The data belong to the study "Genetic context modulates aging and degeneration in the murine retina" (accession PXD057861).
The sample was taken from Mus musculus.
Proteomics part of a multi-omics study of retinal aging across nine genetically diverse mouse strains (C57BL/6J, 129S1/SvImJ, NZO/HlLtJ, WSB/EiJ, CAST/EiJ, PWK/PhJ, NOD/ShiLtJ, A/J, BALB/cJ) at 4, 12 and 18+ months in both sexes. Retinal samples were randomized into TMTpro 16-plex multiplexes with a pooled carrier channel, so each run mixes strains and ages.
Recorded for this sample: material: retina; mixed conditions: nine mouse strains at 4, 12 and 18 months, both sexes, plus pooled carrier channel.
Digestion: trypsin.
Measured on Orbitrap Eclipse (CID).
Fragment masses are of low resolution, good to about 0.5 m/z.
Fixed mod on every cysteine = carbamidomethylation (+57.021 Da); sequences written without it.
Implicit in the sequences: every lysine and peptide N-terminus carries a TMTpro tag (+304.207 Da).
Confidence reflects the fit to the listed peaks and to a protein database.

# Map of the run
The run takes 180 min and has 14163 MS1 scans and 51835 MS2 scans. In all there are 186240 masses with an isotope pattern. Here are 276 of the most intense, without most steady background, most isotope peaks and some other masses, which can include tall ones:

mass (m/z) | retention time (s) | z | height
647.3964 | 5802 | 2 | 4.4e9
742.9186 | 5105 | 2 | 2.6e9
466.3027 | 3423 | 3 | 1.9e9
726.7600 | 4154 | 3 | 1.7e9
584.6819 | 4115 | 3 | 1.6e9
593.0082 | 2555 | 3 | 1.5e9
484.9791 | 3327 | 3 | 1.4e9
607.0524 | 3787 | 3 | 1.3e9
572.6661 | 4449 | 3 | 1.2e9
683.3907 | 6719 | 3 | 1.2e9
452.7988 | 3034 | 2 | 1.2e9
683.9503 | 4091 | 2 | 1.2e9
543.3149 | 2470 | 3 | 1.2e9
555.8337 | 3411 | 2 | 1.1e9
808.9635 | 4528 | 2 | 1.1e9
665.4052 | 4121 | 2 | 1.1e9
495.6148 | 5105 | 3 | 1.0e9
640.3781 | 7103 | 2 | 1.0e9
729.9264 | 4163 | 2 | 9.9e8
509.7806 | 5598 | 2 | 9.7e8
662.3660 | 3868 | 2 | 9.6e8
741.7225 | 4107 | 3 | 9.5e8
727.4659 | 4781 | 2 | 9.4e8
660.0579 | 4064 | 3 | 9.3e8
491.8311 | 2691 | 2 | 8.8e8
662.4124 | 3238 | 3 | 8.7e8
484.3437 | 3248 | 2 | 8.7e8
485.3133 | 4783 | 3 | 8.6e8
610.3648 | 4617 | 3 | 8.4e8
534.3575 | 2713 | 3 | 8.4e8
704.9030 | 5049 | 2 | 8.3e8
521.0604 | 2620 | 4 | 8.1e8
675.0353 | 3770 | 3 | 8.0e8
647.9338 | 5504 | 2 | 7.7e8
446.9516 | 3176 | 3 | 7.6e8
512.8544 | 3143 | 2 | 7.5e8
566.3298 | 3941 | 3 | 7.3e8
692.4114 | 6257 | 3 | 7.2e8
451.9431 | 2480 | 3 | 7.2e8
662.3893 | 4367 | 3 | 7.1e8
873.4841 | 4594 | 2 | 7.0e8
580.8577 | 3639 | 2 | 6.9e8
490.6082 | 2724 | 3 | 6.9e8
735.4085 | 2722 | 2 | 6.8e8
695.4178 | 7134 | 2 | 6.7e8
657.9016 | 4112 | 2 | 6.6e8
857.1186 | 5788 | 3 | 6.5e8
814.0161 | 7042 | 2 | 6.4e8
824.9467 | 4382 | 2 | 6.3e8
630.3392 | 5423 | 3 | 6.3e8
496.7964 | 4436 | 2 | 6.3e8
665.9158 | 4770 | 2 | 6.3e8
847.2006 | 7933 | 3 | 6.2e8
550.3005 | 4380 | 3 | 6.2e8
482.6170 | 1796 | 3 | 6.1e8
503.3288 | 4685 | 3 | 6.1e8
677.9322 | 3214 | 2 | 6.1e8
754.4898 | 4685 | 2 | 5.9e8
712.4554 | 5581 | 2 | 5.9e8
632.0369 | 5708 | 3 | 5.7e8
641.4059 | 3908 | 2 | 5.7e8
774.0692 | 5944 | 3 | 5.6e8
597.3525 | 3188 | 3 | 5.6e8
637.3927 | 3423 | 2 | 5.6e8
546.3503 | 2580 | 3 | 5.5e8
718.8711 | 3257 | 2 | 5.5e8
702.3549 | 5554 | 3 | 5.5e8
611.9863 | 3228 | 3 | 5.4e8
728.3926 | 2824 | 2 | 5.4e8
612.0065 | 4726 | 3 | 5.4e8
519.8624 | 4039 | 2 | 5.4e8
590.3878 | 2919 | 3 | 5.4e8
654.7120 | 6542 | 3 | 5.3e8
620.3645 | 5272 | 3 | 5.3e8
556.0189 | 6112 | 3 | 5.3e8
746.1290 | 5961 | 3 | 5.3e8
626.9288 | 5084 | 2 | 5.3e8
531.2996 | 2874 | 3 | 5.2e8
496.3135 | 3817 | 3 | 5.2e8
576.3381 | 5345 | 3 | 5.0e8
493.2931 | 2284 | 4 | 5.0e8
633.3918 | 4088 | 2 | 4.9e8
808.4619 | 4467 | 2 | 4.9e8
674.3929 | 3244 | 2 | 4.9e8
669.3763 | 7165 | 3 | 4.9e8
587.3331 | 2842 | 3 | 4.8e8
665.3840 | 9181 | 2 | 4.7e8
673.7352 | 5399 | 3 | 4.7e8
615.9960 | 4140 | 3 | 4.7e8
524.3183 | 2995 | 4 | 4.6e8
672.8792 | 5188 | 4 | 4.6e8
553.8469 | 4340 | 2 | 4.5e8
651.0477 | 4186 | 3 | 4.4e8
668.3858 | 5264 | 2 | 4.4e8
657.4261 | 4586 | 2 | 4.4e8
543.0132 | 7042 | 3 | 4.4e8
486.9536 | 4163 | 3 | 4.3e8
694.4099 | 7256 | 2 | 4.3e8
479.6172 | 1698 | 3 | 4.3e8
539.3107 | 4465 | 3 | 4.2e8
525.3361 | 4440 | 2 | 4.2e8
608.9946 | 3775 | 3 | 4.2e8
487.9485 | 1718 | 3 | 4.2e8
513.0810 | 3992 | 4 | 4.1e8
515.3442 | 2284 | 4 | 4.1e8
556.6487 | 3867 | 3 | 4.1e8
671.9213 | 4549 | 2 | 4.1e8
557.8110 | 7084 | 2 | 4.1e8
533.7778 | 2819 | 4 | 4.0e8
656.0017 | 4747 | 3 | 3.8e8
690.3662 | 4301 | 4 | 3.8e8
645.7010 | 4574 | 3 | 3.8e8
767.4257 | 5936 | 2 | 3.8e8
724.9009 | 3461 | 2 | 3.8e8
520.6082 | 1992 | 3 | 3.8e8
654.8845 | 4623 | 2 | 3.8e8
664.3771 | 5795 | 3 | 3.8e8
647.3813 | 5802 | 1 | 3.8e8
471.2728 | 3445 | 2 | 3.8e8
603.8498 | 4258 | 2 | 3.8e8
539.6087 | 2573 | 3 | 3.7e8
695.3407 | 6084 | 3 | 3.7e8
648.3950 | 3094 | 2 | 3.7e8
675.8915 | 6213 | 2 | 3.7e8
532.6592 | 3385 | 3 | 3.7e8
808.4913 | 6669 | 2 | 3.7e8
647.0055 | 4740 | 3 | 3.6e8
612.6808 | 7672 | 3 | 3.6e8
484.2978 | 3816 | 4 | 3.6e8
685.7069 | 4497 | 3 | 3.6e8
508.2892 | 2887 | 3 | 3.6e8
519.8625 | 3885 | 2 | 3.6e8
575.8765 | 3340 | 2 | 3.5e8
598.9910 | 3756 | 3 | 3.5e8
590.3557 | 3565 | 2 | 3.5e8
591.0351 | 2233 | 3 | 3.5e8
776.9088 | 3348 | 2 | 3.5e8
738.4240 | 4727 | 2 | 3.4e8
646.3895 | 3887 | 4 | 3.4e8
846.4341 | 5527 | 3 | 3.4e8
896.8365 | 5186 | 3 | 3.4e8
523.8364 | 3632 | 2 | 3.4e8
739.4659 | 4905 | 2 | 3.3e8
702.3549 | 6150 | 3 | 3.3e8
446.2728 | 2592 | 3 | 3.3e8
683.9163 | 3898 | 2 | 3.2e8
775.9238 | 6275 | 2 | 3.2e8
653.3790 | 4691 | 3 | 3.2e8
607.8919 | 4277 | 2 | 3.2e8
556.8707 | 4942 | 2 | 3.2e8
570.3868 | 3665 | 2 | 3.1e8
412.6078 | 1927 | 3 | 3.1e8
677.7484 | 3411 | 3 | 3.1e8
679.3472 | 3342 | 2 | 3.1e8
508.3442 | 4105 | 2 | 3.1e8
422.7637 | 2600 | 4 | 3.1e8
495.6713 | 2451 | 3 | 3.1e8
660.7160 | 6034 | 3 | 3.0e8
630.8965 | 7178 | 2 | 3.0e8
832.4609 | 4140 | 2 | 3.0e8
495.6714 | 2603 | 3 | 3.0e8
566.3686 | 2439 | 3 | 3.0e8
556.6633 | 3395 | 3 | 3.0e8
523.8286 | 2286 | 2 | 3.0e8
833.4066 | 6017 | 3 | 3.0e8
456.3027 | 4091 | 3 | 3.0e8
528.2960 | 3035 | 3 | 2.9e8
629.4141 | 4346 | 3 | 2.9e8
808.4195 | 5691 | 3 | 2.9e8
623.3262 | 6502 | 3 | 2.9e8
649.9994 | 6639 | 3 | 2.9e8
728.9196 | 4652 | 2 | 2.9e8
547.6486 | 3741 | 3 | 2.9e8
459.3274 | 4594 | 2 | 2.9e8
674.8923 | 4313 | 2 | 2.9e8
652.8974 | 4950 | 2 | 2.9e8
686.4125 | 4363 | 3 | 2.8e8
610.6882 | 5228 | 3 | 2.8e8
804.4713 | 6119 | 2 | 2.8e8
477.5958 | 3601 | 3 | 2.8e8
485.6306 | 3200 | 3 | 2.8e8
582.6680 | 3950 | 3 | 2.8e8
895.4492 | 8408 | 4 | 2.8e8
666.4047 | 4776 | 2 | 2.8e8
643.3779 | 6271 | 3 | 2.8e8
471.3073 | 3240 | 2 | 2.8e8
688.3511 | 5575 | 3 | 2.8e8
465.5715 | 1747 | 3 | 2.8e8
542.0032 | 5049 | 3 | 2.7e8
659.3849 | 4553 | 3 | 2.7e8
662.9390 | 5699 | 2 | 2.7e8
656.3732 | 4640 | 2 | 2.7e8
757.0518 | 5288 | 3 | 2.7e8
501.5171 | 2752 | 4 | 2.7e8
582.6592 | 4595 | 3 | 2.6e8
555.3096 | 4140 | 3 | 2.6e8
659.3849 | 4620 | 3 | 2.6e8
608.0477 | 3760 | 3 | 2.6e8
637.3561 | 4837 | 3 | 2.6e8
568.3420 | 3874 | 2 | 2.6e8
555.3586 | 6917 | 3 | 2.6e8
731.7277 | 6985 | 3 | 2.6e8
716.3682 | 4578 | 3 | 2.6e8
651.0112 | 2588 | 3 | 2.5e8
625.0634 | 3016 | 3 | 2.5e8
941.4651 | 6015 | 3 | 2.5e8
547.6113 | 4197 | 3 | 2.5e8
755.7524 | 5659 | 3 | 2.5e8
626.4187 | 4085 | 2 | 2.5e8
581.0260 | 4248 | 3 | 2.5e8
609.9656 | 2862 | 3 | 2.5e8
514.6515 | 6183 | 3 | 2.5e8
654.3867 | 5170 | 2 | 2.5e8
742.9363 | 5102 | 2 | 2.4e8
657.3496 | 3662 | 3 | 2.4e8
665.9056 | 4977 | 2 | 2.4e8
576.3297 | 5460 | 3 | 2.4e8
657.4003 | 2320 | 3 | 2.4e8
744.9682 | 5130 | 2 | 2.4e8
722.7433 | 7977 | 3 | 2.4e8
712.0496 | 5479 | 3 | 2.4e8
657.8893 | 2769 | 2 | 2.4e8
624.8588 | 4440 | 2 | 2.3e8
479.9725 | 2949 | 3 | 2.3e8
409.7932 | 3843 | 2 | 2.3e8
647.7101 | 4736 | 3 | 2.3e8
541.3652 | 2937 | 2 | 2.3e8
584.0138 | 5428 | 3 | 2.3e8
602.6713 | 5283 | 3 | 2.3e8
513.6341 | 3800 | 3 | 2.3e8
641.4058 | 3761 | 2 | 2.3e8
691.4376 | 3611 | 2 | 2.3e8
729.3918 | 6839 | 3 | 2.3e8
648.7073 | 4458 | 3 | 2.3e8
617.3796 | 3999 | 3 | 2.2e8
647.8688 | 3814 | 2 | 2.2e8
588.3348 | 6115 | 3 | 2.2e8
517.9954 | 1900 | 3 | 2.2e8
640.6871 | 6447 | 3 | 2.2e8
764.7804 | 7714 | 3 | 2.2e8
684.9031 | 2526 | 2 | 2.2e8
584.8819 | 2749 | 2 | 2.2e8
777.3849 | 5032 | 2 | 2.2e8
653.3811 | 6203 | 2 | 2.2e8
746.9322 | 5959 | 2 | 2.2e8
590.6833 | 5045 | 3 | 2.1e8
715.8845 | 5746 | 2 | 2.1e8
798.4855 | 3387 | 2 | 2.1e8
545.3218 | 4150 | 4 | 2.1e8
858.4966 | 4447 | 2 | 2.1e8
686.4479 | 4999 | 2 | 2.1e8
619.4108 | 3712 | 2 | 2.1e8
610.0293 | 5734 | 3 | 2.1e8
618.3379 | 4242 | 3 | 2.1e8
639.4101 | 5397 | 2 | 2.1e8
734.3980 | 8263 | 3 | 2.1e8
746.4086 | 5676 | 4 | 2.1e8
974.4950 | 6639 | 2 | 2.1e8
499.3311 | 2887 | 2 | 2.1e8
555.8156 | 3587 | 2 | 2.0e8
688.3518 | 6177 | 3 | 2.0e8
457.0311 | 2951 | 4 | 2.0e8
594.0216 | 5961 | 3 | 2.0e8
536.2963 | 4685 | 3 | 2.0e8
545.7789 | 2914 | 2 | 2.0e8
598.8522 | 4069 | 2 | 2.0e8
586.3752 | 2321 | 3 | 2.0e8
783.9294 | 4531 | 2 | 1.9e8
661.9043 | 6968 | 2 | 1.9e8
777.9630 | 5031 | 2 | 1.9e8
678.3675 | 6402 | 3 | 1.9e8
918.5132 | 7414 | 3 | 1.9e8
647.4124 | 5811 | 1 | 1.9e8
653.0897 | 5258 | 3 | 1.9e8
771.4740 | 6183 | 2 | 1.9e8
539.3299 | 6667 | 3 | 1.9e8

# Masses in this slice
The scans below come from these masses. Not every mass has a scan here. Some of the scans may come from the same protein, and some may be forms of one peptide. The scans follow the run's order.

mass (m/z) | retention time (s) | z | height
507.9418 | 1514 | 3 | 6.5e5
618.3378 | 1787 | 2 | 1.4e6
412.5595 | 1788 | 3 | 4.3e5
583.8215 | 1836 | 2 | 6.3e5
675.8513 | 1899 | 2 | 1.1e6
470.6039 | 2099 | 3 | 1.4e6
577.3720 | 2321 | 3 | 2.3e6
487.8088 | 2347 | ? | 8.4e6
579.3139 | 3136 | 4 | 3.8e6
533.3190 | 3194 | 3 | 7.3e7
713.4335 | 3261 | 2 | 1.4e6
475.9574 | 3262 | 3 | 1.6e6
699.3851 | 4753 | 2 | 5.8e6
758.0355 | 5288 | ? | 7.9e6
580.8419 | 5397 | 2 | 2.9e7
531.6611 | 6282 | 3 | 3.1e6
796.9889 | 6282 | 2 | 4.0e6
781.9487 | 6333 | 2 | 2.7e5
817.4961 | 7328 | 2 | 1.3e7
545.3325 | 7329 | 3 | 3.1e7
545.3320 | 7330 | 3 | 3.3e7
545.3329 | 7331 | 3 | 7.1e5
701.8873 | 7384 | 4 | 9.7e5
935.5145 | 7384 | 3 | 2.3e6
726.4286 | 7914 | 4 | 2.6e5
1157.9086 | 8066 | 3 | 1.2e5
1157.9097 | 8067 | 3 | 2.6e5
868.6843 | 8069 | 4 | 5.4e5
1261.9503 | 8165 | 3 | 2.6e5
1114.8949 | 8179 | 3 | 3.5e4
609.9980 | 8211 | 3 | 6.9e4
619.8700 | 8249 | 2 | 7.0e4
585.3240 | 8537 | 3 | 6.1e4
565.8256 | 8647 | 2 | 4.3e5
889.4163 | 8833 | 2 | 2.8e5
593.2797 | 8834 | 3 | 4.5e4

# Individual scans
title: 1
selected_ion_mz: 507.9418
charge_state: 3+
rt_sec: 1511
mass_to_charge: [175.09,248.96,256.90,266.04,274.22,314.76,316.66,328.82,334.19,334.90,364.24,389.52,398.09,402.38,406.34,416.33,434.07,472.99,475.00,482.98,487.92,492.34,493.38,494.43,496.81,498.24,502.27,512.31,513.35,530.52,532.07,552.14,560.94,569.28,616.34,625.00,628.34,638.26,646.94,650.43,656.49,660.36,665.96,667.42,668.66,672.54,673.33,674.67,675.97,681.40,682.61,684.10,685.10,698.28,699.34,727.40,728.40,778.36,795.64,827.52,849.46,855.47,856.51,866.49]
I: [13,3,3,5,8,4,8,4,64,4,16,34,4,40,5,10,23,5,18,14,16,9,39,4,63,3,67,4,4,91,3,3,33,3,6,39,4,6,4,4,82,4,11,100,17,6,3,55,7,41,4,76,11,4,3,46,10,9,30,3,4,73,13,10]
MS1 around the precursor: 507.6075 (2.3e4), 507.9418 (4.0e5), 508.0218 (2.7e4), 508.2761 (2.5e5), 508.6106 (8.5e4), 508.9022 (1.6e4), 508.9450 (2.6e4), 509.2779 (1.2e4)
Matched peaks:
| m/z | ion |
|---|---|
| 175.09 | y1 |
| 274.22 | y2 |
| 334.19 | y5++ |
| 364.24 | b4++ |
| 402.38 | y3 |
| 406.34 | b1 |
| 434.07 | y7++ |
| 487.92 | b6-H2O++ |
| 493.38 | b2 |
| 494.43 | b2 isotope |
| 496.81 | b6++ |
| 502.27 | p-H2O+++ |
| 530.52 | y4 |
| 560.94 | b7++ |
| 625.00 | b8++ |
| 628.34 | a3 |
| 656.49 | b3 |
| 667.42 | y5 |
| 674.67 | b9++ |
| 727.40 | b4 |
| 728.40 | b4 isotope |
| 795.64 | y6 |
| 855.47 | b5 |
| 856.51 | b5 isotope |
| 866.49 | y7 |
First choice: TSYAQHQQVR [99%]

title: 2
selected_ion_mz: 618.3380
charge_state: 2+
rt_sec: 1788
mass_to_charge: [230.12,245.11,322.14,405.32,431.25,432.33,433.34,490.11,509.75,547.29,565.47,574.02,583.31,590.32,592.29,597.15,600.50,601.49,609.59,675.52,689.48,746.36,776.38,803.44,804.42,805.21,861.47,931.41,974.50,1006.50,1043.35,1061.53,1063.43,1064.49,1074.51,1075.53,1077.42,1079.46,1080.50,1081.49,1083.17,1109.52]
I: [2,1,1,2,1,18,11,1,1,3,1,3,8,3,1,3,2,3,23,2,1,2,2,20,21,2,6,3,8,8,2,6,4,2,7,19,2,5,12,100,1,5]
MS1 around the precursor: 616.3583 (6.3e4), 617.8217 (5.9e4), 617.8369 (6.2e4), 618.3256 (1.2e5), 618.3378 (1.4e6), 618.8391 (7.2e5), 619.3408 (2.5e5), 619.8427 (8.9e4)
Matched peaks:
| m/z | ion |
|---|---|
| 405.32 | a1 |
| 432.33 | y4 |
| 547.29 | b3 |
| 590.32 | a4 |
| 609.59 | p-H2O++ |
| 675.52 | b5 |
| 746.36 | y8 |
| 776.38 | a6 |
| 803.44 | y9 |
| 804.42 | b6 |
| 861.47 | b7 |
| 974.50 | b8 |
| 1061.53 | b9 |
First choice: QGGAGEGLSR [99%]

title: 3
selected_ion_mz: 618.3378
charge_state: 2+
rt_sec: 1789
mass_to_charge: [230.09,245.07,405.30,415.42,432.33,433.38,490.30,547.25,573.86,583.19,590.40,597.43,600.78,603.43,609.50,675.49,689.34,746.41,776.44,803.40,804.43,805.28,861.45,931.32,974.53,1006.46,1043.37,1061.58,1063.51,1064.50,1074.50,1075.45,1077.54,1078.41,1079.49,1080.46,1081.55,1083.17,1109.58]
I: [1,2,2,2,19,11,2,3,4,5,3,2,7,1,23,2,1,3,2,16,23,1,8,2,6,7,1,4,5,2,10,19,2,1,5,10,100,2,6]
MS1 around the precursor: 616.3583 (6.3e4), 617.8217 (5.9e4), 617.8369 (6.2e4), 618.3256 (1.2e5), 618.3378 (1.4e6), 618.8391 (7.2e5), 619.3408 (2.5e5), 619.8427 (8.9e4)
Same precursor as scan 2 and at about the same time. Recurring here: that scan's b3, b6, b7, b8, b9, y4, y8 and y9.
Matched peaks:
| m/z | ion |
|---|---|
| 405.30 | a1 |
| 432.33 | y4 |
| 490.30 | b2 |
| 547.25 | b3 |
| 590.40 | a4 |
| 609.50 | p-H2O++ |
| 746.41 | y8 |
| 803.40 | y9 |
| 804.43 | b6 |
| 805.28 | b6 isotope |
| 861.45 | b7 |
| 974.53 | b8 |
| 1061.58 | b9 |
First choice: QGGAGEGLSR [99%]

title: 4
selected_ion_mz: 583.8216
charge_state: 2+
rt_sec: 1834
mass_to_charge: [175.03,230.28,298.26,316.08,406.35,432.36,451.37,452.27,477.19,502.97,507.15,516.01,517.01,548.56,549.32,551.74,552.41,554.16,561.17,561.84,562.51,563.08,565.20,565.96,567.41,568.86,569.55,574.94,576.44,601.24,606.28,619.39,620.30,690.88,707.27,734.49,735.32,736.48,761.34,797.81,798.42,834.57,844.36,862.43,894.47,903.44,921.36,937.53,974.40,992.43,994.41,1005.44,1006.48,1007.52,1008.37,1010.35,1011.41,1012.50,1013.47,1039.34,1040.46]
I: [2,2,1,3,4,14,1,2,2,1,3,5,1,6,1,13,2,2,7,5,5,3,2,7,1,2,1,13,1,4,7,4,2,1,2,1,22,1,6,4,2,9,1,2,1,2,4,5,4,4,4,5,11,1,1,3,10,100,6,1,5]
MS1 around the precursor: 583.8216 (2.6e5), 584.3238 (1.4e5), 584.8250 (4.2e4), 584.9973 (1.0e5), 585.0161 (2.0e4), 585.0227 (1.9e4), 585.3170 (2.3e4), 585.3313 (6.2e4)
Matched peaks:
| m/z | ion |
|---|---|
| 175.03 | y1 |
| 316.08 | y3-NH3 |
| 406.35 | b1 |
| 432.36 | y4 |
| 561.17 | y5 |
| 574.94 | p-H2O++ |
| 606.28 | b3 |
| 735.32 | b4 |
| 736.48 | b4 isotope |
| 761.34 | y7 |
| 834.57 | b5 |
| 921.36 | b6 |
| 974.40 | b7-H2O |
| 992.43 | b7 |
First choice: TAEEVSAR [99%]

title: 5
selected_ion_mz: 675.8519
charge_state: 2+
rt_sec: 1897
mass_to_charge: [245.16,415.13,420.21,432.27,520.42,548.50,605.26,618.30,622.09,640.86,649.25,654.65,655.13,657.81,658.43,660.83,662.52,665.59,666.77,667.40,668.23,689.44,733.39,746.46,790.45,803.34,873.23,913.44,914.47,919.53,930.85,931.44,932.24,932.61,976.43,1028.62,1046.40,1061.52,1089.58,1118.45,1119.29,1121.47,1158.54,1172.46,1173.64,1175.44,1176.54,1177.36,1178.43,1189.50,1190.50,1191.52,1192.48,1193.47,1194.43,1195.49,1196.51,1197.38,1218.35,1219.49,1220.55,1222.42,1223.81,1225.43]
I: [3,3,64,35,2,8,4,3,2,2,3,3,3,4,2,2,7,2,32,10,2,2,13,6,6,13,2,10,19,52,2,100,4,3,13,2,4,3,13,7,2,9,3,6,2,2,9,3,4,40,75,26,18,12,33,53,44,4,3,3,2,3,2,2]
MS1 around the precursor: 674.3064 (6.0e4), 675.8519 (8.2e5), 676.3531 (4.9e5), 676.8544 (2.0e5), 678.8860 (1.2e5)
Against scan 2, this peptide measures about 115.03 Da heavier. The peaks in common include that scan's y4, y8 and y9. Shifted by that mass: that scan's b5 to 790.45 (b6 here), b6 to 919.53 (b7 here), b7 to 976.43 (b8 here), b8 to 1089.58 (b9 here), b9 to 1176.54 (b10 here).
Matched peaks:
| m/z | ion |
|---|---|
| 245.16 | y2-NH3 |
| 420.21 | b1 |
| 432.27 | y4 |
| 548.50 | b2 |
| 605.26 | b3 |
| 618.30 | y6 |
| 666.77 | p-H2O++ |
| 733.39 | b5 |
| 746.46 | y8 |
| 790.45 | b6 |
| 803.34 | y9 |
| 913.44 | y10-H2O |
| 914.47 | y10-NH3 |
| 919.53 | b7 |
| 931.44 | y10 |
| 976.43 | b8 |
| 1061.52 | a9 |
| 1089.58 | b9 |
| 1158.54 | b10-H2O |
| 1176.54 | b10 |
| 1177.36 | b10 isotope |
First choice: DQGGAGEGLSR [99%]

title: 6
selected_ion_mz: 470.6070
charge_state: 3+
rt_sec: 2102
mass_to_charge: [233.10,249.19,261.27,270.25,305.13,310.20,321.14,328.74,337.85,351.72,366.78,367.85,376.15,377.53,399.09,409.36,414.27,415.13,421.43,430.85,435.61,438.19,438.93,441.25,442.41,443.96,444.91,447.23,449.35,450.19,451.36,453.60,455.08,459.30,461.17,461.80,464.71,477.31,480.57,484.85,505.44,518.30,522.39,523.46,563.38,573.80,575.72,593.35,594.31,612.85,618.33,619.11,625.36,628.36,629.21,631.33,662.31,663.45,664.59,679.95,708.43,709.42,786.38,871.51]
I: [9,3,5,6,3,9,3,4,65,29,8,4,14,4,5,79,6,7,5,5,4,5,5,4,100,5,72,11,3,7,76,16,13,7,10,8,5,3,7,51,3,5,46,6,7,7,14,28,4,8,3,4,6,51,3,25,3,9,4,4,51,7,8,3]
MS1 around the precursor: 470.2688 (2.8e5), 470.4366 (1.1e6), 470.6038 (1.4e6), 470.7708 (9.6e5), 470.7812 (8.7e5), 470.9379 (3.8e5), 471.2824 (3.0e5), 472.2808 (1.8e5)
Matched peaks:
| m/z | ion |
|---|---|
| 351.72 | b3++ |
| 409.36 | b4++ |
| 414.27 | a1 |
| 442.41 | b1 |
| 444.91 | b5++ |
| 451.36 | y1 |
| 484.85 | y6++ |
| 522.39 | y2 |
| 523.46 | y2 isotope |
| 593.35 | y3 |
| 594.31 | y3 isotope |
| 708.43 | y4 |
| 709.42 | y4 isotope |
| 871.51 | y5 |
First choice: HPYDAAK [99%]

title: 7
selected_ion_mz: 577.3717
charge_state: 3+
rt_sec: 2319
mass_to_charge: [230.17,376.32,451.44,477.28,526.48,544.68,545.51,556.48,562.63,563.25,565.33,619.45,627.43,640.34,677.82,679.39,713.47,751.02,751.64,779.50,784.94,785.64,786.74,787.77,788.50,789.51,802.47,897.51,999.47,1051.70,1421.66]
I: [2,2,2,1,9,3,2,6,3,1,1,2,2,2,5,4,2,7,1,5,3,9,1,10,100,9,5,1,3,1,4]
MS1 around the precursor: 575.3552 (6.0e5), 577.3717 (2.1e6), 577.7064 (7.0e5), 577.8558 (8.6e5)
Matched peaks:
| m/z | ion |
|---|---|
| 376.32 | b1 |
| 451.44 | y1 |
| 477.28 | b2 |
| 526.48 | y4++ |
| 640.34 | b7++ |
| 677.82 | y7++ |
| 679.39 | b4 |
| 1051.70 | y4 |
First choice: ATTTPAKK [90%]

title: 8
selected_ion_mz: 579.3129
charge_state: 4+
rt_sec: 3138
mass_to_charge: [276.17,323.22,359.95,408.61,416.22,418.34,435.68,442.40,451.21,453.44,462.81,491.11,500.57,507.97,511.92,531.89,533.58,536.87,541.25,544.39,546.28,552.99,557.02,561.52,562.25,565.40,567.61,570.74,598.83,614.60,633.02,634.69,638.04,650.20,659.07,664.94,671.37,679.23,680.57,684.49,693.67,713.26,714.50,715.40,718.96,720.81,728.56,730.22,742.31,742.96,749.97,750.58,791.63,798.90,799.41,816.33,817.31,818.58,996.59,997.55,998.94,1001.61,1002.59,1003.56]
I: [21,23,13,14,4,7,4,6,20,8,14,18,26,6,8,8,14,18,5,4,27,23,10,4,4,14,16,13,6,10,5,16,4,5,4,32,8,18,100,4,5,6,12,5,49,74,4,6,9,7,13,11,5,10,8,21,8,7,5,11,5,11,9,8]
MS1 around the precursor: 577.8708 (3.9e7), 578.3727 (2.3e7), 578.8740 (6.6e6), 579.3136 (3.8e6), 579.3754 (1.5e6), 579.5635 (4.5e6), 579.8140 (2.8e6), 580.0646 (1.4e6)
Matched peaks: -
First choice: no reliable match

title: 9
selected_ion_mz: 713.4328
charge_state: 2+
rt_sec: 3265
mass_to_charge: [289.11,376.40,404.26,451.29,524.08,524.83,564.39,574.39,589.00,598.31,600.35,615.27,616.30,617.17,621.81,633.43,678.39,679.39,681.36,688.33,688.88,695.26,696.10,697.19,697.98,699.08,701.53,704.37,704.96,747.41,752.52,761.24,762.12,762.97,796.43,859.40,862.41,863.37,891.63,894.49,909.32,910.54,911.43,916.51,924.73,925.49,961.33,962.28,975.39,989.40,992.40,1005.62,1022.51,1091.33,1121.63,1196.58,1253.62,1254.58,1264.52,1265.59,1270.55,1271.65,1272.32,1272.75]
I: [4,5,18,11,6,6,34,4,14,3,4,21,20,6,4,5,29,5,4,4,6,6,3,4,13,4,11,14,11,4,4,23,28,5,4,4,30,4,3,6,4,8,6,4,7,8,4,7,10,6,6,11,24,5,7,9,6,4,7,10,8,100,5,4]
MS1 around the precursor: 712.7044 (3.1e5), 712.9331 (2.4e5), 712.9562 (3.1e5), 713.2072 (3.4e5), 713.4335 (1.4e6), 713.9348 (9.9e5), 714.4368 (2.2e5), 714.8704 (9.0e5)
Matched peaks:
| m/z | ion |
|---|---|
| 404.26 | b1 |
| 451.29 | y1 |
| 564.39 | y2 |
| 615.27 | b3-H2O |
| 633.43 | b3 |
| 679.39 | y3 |
| 704.37 | p-H2O++ |
| 747.41 | b4 |
| 862.41 | b5 |
| 863.37 | b5 isotope |
| 894.49 | y5 |
| 975.39 | b6 |
| 1005.62 | y6-NH3 |
| 1022.51 | y6 |
First choice: VQTNDLK [99%]

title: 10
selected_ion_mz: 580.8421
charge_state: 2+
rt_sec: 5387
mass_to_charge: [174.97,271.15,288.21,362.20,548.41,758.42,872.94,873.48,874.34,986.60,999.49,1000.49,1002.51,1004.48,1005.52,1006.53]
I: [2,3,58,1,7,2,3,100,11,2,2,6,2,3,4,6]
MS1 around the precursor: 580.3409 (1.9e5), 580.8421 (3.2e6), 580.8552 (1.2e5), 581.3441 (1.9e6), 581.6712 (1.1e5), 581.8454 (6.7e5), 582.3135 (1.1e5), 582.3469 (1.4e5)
Matched peaks:
| m/z | ion |
|---|---|
| 174.97 | y1 |
| 271.15 | y2-NH3 |
| 288.21 | y2 |
| 362.20 | b1 |
| 548.41 | b2 |
| 758.42 | b4 |
| 873.48 | b5 |
| 874.34 | b5 isotope |
| 986.60 | b6 |
First choice: GWPLDIR [99%]

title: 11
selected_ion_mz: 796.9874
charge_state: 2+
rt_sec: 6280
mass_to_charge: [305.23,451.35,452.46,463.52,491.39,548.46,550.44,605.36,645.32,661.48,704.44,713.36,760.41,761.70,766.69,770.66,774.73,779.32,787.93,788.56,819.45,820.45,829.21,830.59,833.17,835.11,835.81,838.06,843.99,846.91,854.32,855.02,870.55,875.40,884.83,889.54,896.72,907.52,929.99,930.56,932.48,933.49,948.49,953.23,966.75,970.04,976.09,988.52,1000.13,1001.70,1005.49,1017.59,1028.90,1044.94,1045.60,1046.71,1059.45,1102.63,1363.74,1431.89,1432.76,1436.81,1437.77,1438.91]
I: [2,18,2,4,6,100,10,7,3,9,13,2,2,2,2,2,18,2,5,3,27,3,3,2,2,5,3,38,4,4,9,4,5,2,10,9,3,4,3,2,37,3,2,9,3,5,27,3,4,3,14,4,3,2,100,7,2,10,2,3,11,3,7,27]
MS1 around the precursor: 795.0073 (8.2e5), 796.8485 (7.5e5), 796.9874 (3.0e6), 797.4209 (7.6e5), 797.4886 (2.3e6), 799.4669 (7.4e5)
Matched peaks:
| m/z | ion |
|---|---|
| 451.35 | y1 |
| 452.46 | y1 isotope |
| 491.39 | b1 |
| 548.46 | y2 |
| 605.36 | b2 |
| 661.48 | y3 |
| 704.44 | b3 |
| 774.73 | y4 |
| 819.45 | b4 |
| 820.45 | b4 isotope |
| 889.54 | y5 |
| 932.48 | b5 |
| 933.49 | b5 isotope |
| 1017.59 | a6 |
| 1045.60 | b6 |
| 1046.71 | b6 isotope |
| 1102.63 | y7 |
First choice: WNVDLIPK [99%]

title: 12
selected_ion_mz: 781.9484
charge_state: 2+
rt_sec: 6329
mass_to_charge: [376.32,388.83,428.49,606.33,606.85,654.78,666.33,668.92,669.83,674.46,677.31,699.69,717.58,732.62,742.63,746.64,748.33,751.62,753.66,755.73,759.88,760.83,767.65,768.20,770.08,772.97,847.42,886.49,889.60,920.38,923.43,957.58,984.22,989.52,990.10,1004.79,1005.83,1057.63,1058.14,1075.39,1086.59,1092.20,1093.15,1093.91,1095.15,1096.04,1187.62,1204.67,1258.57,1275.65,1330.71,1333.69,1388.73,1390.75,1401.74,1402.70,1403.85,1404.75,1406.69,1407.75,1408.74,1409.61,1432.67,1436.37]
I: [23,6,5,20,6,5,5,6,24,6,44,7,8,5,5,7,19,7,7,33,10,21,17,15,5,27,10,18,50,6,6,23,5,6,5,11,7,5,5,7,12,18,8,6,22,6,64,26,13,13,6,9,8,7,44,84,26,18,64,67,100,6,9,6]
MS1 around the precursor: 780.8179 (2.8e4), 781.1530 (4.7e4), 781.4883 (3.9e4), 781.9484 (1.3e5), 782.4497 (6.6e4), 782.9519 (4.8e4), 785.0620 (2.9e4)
Matched peaks:
| m/z | ion |
|---|---|
| 376.32 | b1 |
| 606.33 | b3 |
| 674.46 | y5 |
| 677.31 | b4 |
| 772.97 | p-H2O++ |
| 886.49 | y7 |
| 889.60 | b6 |
| 957.58 | y8 |
| 1057.63 | b7-H2O |
| 1086.59 | y9 |
| 1187.62 | y10 |
| 1204.67 | b8 |
| 1275.65 | b9 |
| 1388.73 | b10 |
First choice: ATEAVLWEALR [99%]

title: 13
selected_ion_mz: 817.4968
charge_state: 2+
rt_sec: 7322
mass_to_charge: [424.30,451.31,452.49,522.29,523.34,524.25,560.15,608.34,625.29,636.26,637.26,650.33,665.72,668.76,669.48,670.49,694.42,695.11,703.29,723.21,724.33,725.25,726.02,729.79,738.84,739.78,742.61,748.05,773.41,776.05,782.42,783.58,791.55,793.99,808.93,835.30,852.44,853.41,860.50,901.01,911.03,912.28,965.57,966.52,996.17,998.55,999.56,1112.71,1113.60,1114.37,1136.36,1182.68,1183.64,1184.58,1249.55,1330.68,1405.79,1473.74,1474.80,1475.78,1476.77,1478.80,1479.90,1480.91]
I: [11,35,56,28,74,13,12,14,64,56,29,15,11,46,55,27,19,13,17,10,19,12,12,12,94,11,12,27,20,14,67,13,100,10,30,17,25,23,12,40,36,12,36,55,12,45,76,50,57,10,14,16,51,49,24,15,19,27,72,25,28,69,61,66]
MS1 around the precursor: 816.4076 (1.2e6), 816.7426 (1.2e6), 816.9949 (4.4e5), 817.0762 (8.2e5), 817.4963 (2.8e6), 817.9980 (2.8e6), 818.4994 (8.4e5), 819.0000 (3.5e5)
Matched peaks:
| m/z | ion |
|---|---|
| 424.30 | a1 |
| 451.31 | y1 |
| 522.29 | y2 |
| 523.34 | b2 |
| 524.25 | b2 isotope |
| 608.34 | a3 |
| 636.26 | b3 |
| 637.26 | b3 isotope |
| 669.48 | y3 |
| 670.49 | y3 isotope |
| 782.42 | y4 |
| 783.58 | y4 isotope |
| 852.44 | b5 |
| 965.57 | b6 |
| 998.55 | y6 |
| 1112.71 | b7 |
| 1182.68 | y8 |
| 1183.64 | b8 |
First choice: FAISELFAK [99%]

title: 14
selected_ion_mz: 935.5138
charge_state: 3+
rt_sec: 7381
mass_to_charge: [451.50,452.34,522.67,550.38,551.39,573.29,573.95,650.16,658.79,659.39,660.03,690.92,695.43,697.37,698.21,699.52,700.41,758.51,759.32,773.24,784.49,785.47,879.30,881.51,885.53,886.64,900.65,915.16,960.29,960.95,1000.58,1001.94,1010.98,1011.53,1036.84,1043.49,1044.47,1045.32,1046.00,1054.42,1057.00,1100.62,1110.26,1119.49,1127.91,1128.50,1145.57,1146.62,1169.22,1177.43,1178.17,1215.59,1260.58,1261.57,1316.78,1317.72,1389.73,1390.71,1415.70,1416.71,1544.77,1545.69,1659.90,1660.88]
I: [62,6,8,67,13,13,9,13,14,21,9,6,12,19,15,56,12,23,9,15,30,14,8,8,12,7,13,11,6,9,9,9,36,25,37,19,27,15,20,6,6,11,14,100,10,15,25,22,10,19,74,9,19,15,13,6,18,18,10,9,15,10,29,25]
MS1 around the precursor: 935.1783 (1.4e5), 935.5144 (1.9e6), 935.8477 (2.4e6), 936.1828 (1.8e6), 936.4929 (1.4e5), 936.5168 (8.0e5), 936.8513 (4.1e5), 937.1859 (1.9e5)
Matched peaks:
| m/z | ion |
|---|---|
| 451.50 | y1 |
| 452.34 | y1 isotope |
| 550.38 | y2 |
| 551.39 | y2 isotope |
| 573.29 | y7++ |
| 650.16 | b10-H2O++ |
| 658.79 | b10++ |
| 659.39 | b3 |
| 695.43 | y9++ |
| 697.37 | y3 |
| 699.52 | b11-H2O++ |
| 758.51 | b4 |
| 759.32 | b4 isotope |
| 773.24 | b12++ |
| 784.49 | y4 |
| 785.47 | y4 isotope |
| 879.30 | b14++ |
| 881.51 | y13++ |
| 885.53 | y5 |
| 886.64 | y5 isotope |
| 960.95 | b15++ |
| 1010.98 | b16++ |
| 1043.49 | b7 |
| 1054.42 | b17++ |
| 1100.62 | b8 |
| 1119.49 | b18-H2O++ |
| 1128.50 | b18++ or y7-NH3 |
| 1145.57 | y7 |
| 1146.62 | y7 isotope |
| 1215.59 | b9 |
| 1260.58 | y8 |
| 1261.57 | y8 isotope |
| 1316.78 | b10 |
| 1317.72 | b10 isotope |
| 1389.73 | y9 |
| 1390.71 | y9 isotope |
| 1415.70 | b11 |
| 1416.71 | b11 isotope |
| 1544.77 | b12 |
| 1545.69 | b12 isotope |
| 1659.90 | b13 |
| 1660.88 | b13 isotope |
First choice: QILVGDIGDTVEDPYTSFVK [99%]

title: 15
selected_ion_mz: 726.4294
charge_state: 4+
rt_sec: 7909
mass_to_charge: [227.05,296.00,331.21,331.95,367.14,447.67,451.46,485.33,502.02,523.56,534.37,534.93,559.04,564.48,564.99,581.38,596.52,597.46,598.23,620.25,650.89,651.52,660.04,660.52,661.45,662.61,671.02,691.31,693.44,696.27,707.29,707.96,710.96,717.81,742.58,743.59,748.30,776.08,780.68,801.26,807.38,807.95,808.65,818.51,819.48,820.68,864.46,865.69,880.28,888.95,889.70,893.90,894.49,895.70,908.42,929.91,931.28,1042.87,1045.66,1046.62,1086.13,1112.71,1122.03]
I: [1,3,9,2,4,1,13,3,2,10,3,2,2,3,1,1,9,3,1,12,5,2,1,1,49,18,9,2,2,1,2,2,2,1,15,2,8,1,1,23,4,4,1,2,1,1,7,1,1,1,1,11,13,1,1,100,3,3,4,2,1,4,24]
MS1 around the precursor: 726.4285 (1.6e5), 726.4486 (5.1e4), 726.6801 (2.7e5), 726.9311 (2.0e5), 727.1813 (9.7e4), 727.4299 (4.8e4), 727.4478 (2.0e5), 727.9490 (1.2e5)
Matched peaks:
| m/z | ion |
|---|---|
| 331.21 | y3++ |
| 367.14 | y4++ |
| 451.46 | y1 |
| 523.56 | y7++ |
| 564.48 | y2 |
| 661.45 | y3 |
| 662.61 | y3 isotope |
| 671.02 | b6++ |
| 801.26 | b8++ |
| 894.49 | b9++ |
| 929.91 | b10++ |
| 1042.87 | b12++ |
| 1045.66 | y7 |
| 1046.62 | y7 isotope |
| 1112.71 | b14-H2O++ |
| 1122.03 | b14++ |
First choice: KEDLVFIFWAPESAPLK [98%]

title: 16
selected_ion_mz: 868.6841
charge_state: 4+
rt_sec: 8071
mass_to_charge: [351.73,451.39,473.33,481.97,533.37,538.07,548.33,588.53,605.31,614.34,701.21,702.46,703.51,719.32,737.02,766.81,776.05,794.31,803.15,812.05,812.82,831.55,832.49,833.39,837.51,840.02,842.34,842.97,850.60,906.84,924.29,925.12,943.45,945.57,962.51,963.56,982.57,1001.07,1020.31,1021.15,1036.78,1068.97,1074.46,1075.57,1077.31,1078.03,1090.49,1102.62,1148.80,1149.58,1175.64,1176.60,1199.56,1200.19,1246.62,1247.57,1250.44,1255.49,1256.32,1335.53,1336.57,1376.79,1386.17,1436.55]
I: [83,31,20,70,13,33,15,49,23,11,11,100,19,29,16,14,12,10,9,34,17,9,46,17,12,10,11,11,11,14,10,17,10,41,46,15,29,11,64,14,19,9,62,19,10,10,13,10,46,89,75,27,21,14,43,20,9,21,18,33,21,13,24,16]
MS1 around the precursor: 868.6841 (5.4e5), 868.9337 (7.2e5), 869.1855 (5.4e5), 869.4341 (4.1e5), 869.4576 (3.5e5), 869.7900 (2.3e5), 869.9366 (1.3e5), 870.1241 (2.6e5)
Matched peaks:
| m/z | ion |
|---|---|
| 351.73 | y4++ |
| 451.39 | y1 |
| 481.97 | y6++ |
| 533.37 | b2 |
| 548.33 | y2 |
| 605.31 | y3 |
| 702.46 | y4 |
| 703.51 | y4 isotope |
| 719.32 | b3 |
| 832.49 | b4 |
| 833.39 | b4 isotope |
| 925.12 | b13++ |
| 943.45 | y13++ |
| 945.57 | b5 |
| 962.51 | y6 |
| 963.56 | y6 isotope |
| 1001.07 | y14++ |
| 1036.78 | y15++ |
| 1074.46 | b6 |
| 1075.57 | b6 isotope |
| 1148.80 | y8 |
| 1175.64 | b7 |
| 1176.60 | b7 isotope |
| 1199.56 | y18++ |
| 1246.62 | b18-H2O++ |
First choice: EVWLLETPQADDFWCEGEPYPGPK [99%]

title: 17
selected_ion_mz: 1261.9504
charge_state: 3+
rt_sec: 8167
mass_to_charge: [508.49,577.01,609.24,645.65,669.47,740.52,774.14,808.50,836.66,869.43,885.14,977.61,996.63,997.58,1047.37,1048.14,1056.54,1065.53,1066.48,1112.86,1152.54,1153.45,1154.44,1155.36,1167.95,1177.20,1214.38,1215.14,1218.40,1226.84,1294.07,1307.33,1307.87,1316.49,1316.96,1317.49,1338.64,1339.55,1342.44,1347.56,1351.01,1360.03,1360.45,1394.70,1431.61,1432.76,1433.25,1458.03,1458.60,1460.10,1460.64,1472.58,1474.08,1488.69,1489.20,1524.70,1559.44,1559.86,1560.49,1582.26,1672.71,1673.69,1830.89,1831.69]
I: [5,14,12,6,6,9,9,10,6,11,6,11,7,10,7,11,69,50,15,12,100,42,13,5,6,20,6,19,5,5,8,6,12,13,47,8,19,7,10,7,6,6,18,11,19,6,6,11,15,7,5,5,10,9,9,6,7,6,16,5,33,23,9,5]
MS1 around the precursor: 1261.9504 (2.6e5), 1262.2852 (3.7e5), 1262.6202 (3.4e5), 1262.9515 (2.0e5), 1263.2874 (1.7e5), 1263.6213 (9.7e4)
Matched peaks:
| m/z | ion |
|---|---|
| 577.01 | y8++ |
| 609.24 | y3 |
| 740.52 | y4 |
| 808.50 | b4 |
| 869.43 | y5 |
| 977.61 | y15++ |
| 996.63 | b6 |
| 1056.54 | y17++ |
| 1065.53 | y7 |
| 1066.48 | y7 isotope |
| 1112.86 | y18++ |
| 1152.54 | y8 |
| 1153.45 | y8 isotope |
| 1167.95 | y19-H2O++ |
| 1177.20 | y19++ |
| 1316.96 | b21++ |
| 1338.64 | y9 |
| 1339.55 | y9 isotope |
| 1351.01 | b22-H2O++ |
| 1360.45 | b22++ |
| 1394.70 | y23++ |
| 1431.61 | b10 |
| 1432.76 | b10 isotope |
| 1458.60 | b24++ |
| 1460.10 | y24++ |
| 1488.69 | y25++ |
| 1524.70 | y11 |
| 1559.86 | b11 |
| 1672.71 | b12 |
| 1673.69 | b12 isotope |
| 1830.89 | b14 |
| 1831.69 | b14 isotope |
First choice: VFAWGMGTNYQLGTGQDEDAWSPVEMTGK [99%]

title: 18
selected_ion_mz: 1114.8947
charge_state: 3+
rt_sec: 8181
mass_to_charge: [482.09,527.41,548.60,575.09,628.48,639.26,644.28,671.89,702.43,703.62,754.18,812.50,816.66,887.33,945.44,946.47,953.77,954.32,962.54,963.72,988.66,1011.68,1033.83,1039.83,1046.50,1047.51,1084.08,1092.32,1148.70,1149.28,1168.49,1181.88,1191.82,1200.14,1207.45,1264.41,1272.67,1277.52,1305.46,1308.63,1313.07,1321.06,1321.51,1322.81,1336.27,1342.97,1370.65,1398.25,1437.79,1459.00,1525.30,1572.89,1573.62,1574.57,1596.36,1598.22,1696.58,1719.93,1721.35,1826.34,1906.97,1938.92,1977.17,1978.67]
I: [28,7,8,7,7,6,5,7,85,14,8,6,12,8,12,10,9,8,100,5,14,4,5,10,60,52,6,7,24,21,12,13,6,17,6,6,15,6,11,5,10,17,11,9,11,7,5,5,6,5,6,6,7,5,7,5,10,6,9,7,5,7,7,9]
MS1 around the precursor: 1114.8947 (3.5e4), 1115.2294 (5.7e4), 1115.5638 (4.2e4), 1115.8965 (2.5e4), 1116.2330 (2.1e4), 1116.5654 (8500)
Relative to scan 16, this peptide measures about 129.05 Da lighter. Recurring here: scan 16's y2, y4, y6, y6++ and y8. Shifted by that mass: that scan's b5 to 816.66 (b4 here), b7 to 1046.50 (b6 here).
Matched peaks:
| m/z | ion |
|---|---|
| 482.09 | y6++ |
| 548.60 | y2 |
| 575.09 | y8++ |
| 639.26 | y9++ |
| 702.43 | y4 |
| 703.62 | y4 isotope |
| 812.50 | y11++ |
| 816.66 | b4 |
| 945.44 | b5 or y6-NH3 |
| 953.77 | b13++ |
| 962.54 | y6 |
| 963.72 | y6 isotope |
| 1033.83 | b14++ |
| 1046.50 | b6 |
| 1148.70 | y8 |
| 1149.28 | y17++ |
| 1264.41 | y19++ |
| 1277.52 | y9 |
| 1321.51 | b19++ |
| 1342.97 | b9 |
| 1398.25 | b21++ |
| 1572.89 | b11 |
| 1719.93 | b12 |
First choice: VWLLETPQADDFWCEGEPYPGPK [99%]

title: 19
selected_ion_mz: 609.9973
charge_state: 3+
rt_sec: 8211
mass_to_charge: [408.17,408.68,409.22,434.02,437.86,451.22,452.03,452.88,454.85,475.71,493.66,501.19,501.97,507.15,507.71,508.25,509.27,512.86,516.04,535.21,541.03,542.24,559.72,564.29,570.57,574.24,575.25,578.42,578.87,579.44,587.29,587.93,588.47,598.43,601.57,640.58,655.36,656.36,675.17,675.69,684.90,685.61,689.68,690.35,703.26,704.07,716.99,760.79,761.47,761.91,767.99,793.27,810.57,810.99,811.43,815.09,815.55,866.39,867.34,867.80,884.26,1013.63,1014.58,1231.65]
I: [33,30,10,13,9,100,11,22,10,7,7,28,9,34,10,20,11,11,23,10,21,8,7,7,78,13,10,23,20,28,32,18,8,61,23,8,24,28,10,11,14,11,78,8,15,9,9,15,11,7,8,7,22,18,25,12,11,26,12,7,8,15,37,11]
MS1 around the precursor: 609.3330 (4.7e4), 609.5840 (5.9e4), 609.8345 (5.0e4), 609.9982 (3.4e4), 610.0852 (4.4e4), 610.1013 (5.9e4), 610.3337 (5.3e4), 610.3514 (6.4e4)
Matched peaks:
| m/z | ion |
|---|---|
| 408.17 | y4++ |
| 434.02 | b4++ |
| 451.22 | y1 |
| 452.03 | y1 isotope |
| 507.15 | b5++ |
| 578.42 | b6-H2O++ |
| 587.29 | b6++ |
| 598.43 | y2 |
| 655.36 | y3 |
| 689.68 | b8++ |
| 815.55 | y4 |
| 866.39 | b4 |
| 867.34 | b4 isotope |
| 1013.63 | b5 |
First choice: FIDWFCGFK [99%]

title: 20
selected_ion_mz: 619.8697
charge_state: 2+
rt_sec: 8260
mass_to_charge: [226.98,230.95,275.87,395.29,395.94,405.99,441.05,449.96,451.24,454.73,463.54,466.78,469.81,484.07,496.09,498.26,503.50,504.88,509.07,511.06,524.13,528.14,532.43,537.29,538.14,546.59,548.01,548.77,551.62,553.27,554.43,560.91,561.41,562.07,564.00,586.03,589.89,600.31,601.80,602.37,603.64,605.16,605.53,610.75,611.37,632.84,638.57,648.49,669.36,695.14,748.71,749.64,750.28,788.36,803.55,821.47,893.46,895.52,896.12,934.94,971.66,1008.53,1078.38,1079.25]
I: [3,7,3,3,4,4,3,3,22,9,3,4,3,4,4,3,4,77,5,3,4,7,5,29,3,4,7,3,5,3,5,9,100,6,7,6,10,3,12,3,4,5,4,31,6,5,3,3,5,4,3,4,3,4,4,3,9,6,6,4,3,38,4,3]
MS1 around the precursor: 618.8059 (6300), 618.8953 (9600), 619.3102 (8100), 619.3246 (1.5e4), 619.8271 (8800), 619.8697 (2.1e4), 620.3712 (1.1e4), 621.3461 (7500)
Matched peaks: -
First choice: no confident match

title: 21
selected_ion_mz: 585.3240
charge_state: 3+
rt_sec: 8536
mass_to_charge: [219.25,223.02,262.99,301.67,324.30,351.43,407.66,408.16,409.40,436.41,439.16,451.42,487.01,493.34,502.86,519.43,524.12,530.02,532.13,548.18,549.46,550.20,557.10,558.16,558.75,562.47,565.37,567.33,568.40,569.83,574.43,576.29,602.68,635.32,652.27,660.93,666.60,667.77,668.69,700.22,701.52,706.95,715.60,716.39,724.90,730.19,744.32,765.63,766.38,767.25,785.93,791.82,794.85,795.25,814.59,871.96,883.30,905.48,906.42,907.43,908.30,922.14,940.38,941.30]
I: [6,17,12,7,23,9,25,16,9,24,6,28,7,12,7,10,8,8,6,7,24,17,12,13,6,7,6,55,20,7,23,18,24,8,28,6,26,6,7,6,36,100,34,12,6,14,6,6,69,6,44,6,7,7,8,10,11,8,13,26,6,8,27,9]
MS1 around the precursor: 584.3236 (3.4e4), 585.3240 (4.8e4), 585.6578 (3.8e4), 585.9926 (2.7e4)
Matched peaks:
| m/z | ion |
|---|---|
| 223.02 | y2 |
| 324.30 | y3 |
| 524.12 | y5 |
| 549.46 | b8-H2O++ |
| 574.43 | a3 |
| 666.60 | b10++ |
| 701.52 | b4 |
| 706.95 | b11-H2O++ |
| 715.60 | b11++ |
| 766.38 | b12++ |
| 785.93 | b13-H2O++ |
| 795.25 | b13++ |
| 814.59 | b5 |
| 883.30 | y8 |
| 940.38 | y9 |
| 941.30 | y9 isotope |
First choice: LIAVIGDEDTVTGF [90%]

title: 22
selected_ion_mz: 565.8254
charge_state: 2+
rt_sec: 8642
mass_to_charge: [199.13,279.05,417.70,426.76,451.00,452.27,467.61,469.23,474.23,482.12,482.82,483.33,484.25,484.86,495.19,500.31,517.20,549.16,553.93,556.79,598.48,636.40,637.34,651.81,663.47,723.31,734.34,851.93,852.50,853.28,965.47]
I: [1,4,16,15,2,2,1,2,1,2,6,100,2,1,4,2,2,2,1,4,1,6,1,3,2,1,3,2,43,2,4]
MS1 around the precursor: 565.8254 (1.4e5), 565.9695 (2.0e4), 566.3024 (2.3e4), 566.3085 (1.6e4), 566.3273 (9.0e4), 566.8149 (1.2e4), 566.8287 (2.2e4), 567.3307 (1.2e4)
Relative to scan 13, this peptide measures about 503.34 Da lighter. The peaks in common include that scan's b3, b5 and b6. Shifted by that mass: scan 13's y4 to 279.05 (y2 here), y6 to 495.19 (y4 here).
Matched peaks:
| m/z | ion |
|---|---|
| 279.05 | y2 |
| 452.27 | b1 |
| 495.19 | y4 |
| 556.79 | p-H2O++ |
| 636.40 | b3 |
| 637.34 | b3 isotope |
| 852.50 | b5 |
| 965.47 | b6 |
First choice: FAISELF [98%]

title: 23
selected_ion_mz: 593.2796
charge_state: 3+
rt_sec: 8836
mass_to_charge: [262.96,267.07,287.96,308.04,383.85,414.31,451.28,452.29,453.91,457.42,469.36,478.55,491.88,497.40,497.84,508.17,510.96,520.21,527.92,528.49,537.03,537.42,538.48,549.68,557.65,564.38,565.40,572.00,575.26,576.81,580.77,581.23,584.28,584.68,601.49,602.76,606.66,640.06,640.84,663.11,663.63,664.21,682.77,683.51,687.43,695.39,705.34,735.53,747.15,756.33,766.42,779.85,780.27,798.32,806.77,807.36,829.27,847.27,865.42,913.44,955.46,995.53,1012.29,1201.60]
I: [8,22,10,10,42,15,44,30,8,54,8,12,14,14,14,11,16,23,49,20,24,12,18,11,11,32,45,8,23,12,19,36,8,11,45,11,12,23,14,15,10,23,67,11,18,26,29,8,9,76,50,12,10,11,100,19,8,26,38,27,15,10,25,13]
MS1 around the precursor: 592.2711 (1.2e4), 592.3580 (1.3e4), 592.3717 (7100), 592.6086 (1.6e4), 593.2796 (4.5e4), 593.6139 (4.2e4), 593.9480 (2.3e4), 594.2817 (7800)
Matched peaks:
| m/z | ion |
|---|---|
| 267.07 | y2 |
| 383.85 | b4++ |
| 414.31 | y3 |
| 457.42 | b5++ |
| 528.49 | b6-H2O++ |
| 537.42 | b6++ |
| 601.49 | b8++ |
| 682.77 | b9++ |
| 695.39 | b3 |
| 705.34 | y6 |
| 756.33 | b10++ |
| 766.42 | b4 |
| 806.77 | b11++ |
| 865.42 | y7 |
| 913.44 | b5 |
| 1012.29 | y8 |
| 1201.60 | b8 |
First choice: FQDAFCGAYFTF [99%]

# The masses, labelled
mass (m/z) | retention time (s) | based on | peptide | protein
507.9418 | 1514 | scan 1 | TSYAQHQQVR | Rps3a
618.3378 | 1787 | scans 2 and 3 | QGGAGEGLSR | Map2
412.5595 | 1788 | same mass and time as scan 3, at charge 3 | QGGAGEGLSR | Map2
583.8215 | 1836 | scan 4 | TAEEVSAR | Map2
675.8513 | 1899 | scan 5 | DQGGAGEGLSR | Map2
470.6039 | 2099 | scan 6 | HPYDAAK | Atp6v1f
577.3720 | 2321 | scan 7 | ATTTPAKK | Ncl
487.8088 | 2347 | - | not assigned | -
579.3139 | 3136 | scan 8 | not assigned | -
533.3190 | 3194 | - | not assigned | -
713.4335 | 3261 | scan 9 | VQTNDLK | Rps3a
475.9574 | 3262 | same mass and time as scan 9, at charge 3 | VQTNDLK | Rps3a
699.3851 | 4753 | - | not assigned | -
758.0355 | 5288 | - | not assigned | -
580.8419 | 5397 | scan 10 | GWPLDIR | Aco2
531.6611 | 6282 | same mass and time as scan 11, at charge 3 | WNVDLIPK | Gdi1 (or a close relative)
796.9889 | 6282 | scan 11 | WNVDLIPK | Gdi1 (or a close relative)
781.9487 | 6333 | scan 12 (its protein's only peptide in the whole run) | ATEAVLWEALR | Maged1 (rests on one peptide)
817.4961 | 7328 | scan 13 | FAISELFAK | Ncl
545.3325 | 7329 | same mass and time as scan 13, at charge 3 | FAISELFAK | Ncl
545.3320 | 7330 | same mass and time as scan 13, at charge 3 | FAISELFAK | Ncl
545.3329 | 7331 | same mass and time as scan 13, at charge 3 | FAISELFAK | Ncl
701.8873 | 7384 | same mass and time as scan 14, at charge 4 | QILVGDIGDTVEDPYTSFVK | Cfl2
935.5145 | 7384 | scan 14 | QILVGDIGDTVEDPYTSFVK | Cfl2
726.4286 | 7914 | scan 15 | KEDLVFIFWAPESAPLK | Cfl2
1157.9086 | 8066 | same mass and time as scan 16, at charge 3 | EVWLLETPQADDFWCEGEPYPGPK | Ado
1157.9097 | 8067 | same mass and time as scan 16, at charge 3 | EVWLLETPQADDFWCEGEPYPGPK | Ado
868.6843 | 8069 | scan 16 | EVWLLETPQADDFWCEGEPYPGPK | Ado
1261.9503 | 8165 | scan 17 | VFAWGMGTNYQLGTGQDEDAWSPVEMTGK | Rcc1
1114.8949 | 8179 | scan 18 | VWLLETPQADDFWCEGEPYPGPK | Ado
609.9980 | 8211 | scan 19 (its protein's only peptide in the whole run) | FIDWFCGFK | Slc5a3 (rests on one peptide)
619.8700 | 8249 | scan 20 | not assigned | -
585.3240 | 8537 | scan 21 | LIAVIGDEDTVTGF | Atp6v1f
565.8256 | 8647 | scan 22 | FAISELF | Ncl
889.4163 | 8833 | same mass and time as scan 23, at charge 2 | FQDAFCGAYFTF | Rcc1
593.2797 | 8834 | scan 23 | FQDAFCGAYFTF | Rcc1

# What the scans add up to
- Scans 1 and 9: 2 peptides of Small ribosomal subunit protein eS1 (Rps3a, P97351). These scans cover residues 153-162 and 176-182 of its 264 residues.
- Scans 2, 3, 4 and 5: 3 peptides of Microtubule-associated protein 2 (Map2, P20357). These scans cover residues 33-43 and 86-93 of its 1828 residues.
- Scans 6 and 21: 2 peptides of V-type proton ATPase subunit F (Atp6v1f, Q9D1K2). These scans cover residues 7-20 and 96-102 of its 119 residues.
- Scans 7, 13 and 22: 3 peptides of Nucleolin (Ncl, P09405). These scans cover residues 56-63 and 327-335 of its 707 residues.
- Scans 14 and 15: 2 peptides of Cofilin-2 (Cfl2, P45591). These scans cover residues 54-73 and 96-112 of its 166 residues.
- Scans 16 and 18: 2 peptides of 2-aminoethanethiol dioxygenase (Ado, Q6PDY2). These scans cover residues 230-253 of its 256 residues.
- Scans 17 and 23: 2 peptides of Regulator of chromosome condensation (Rcc1, Q8VE37). These scans cover residues 242-253 and 366-394 of its 421 residues.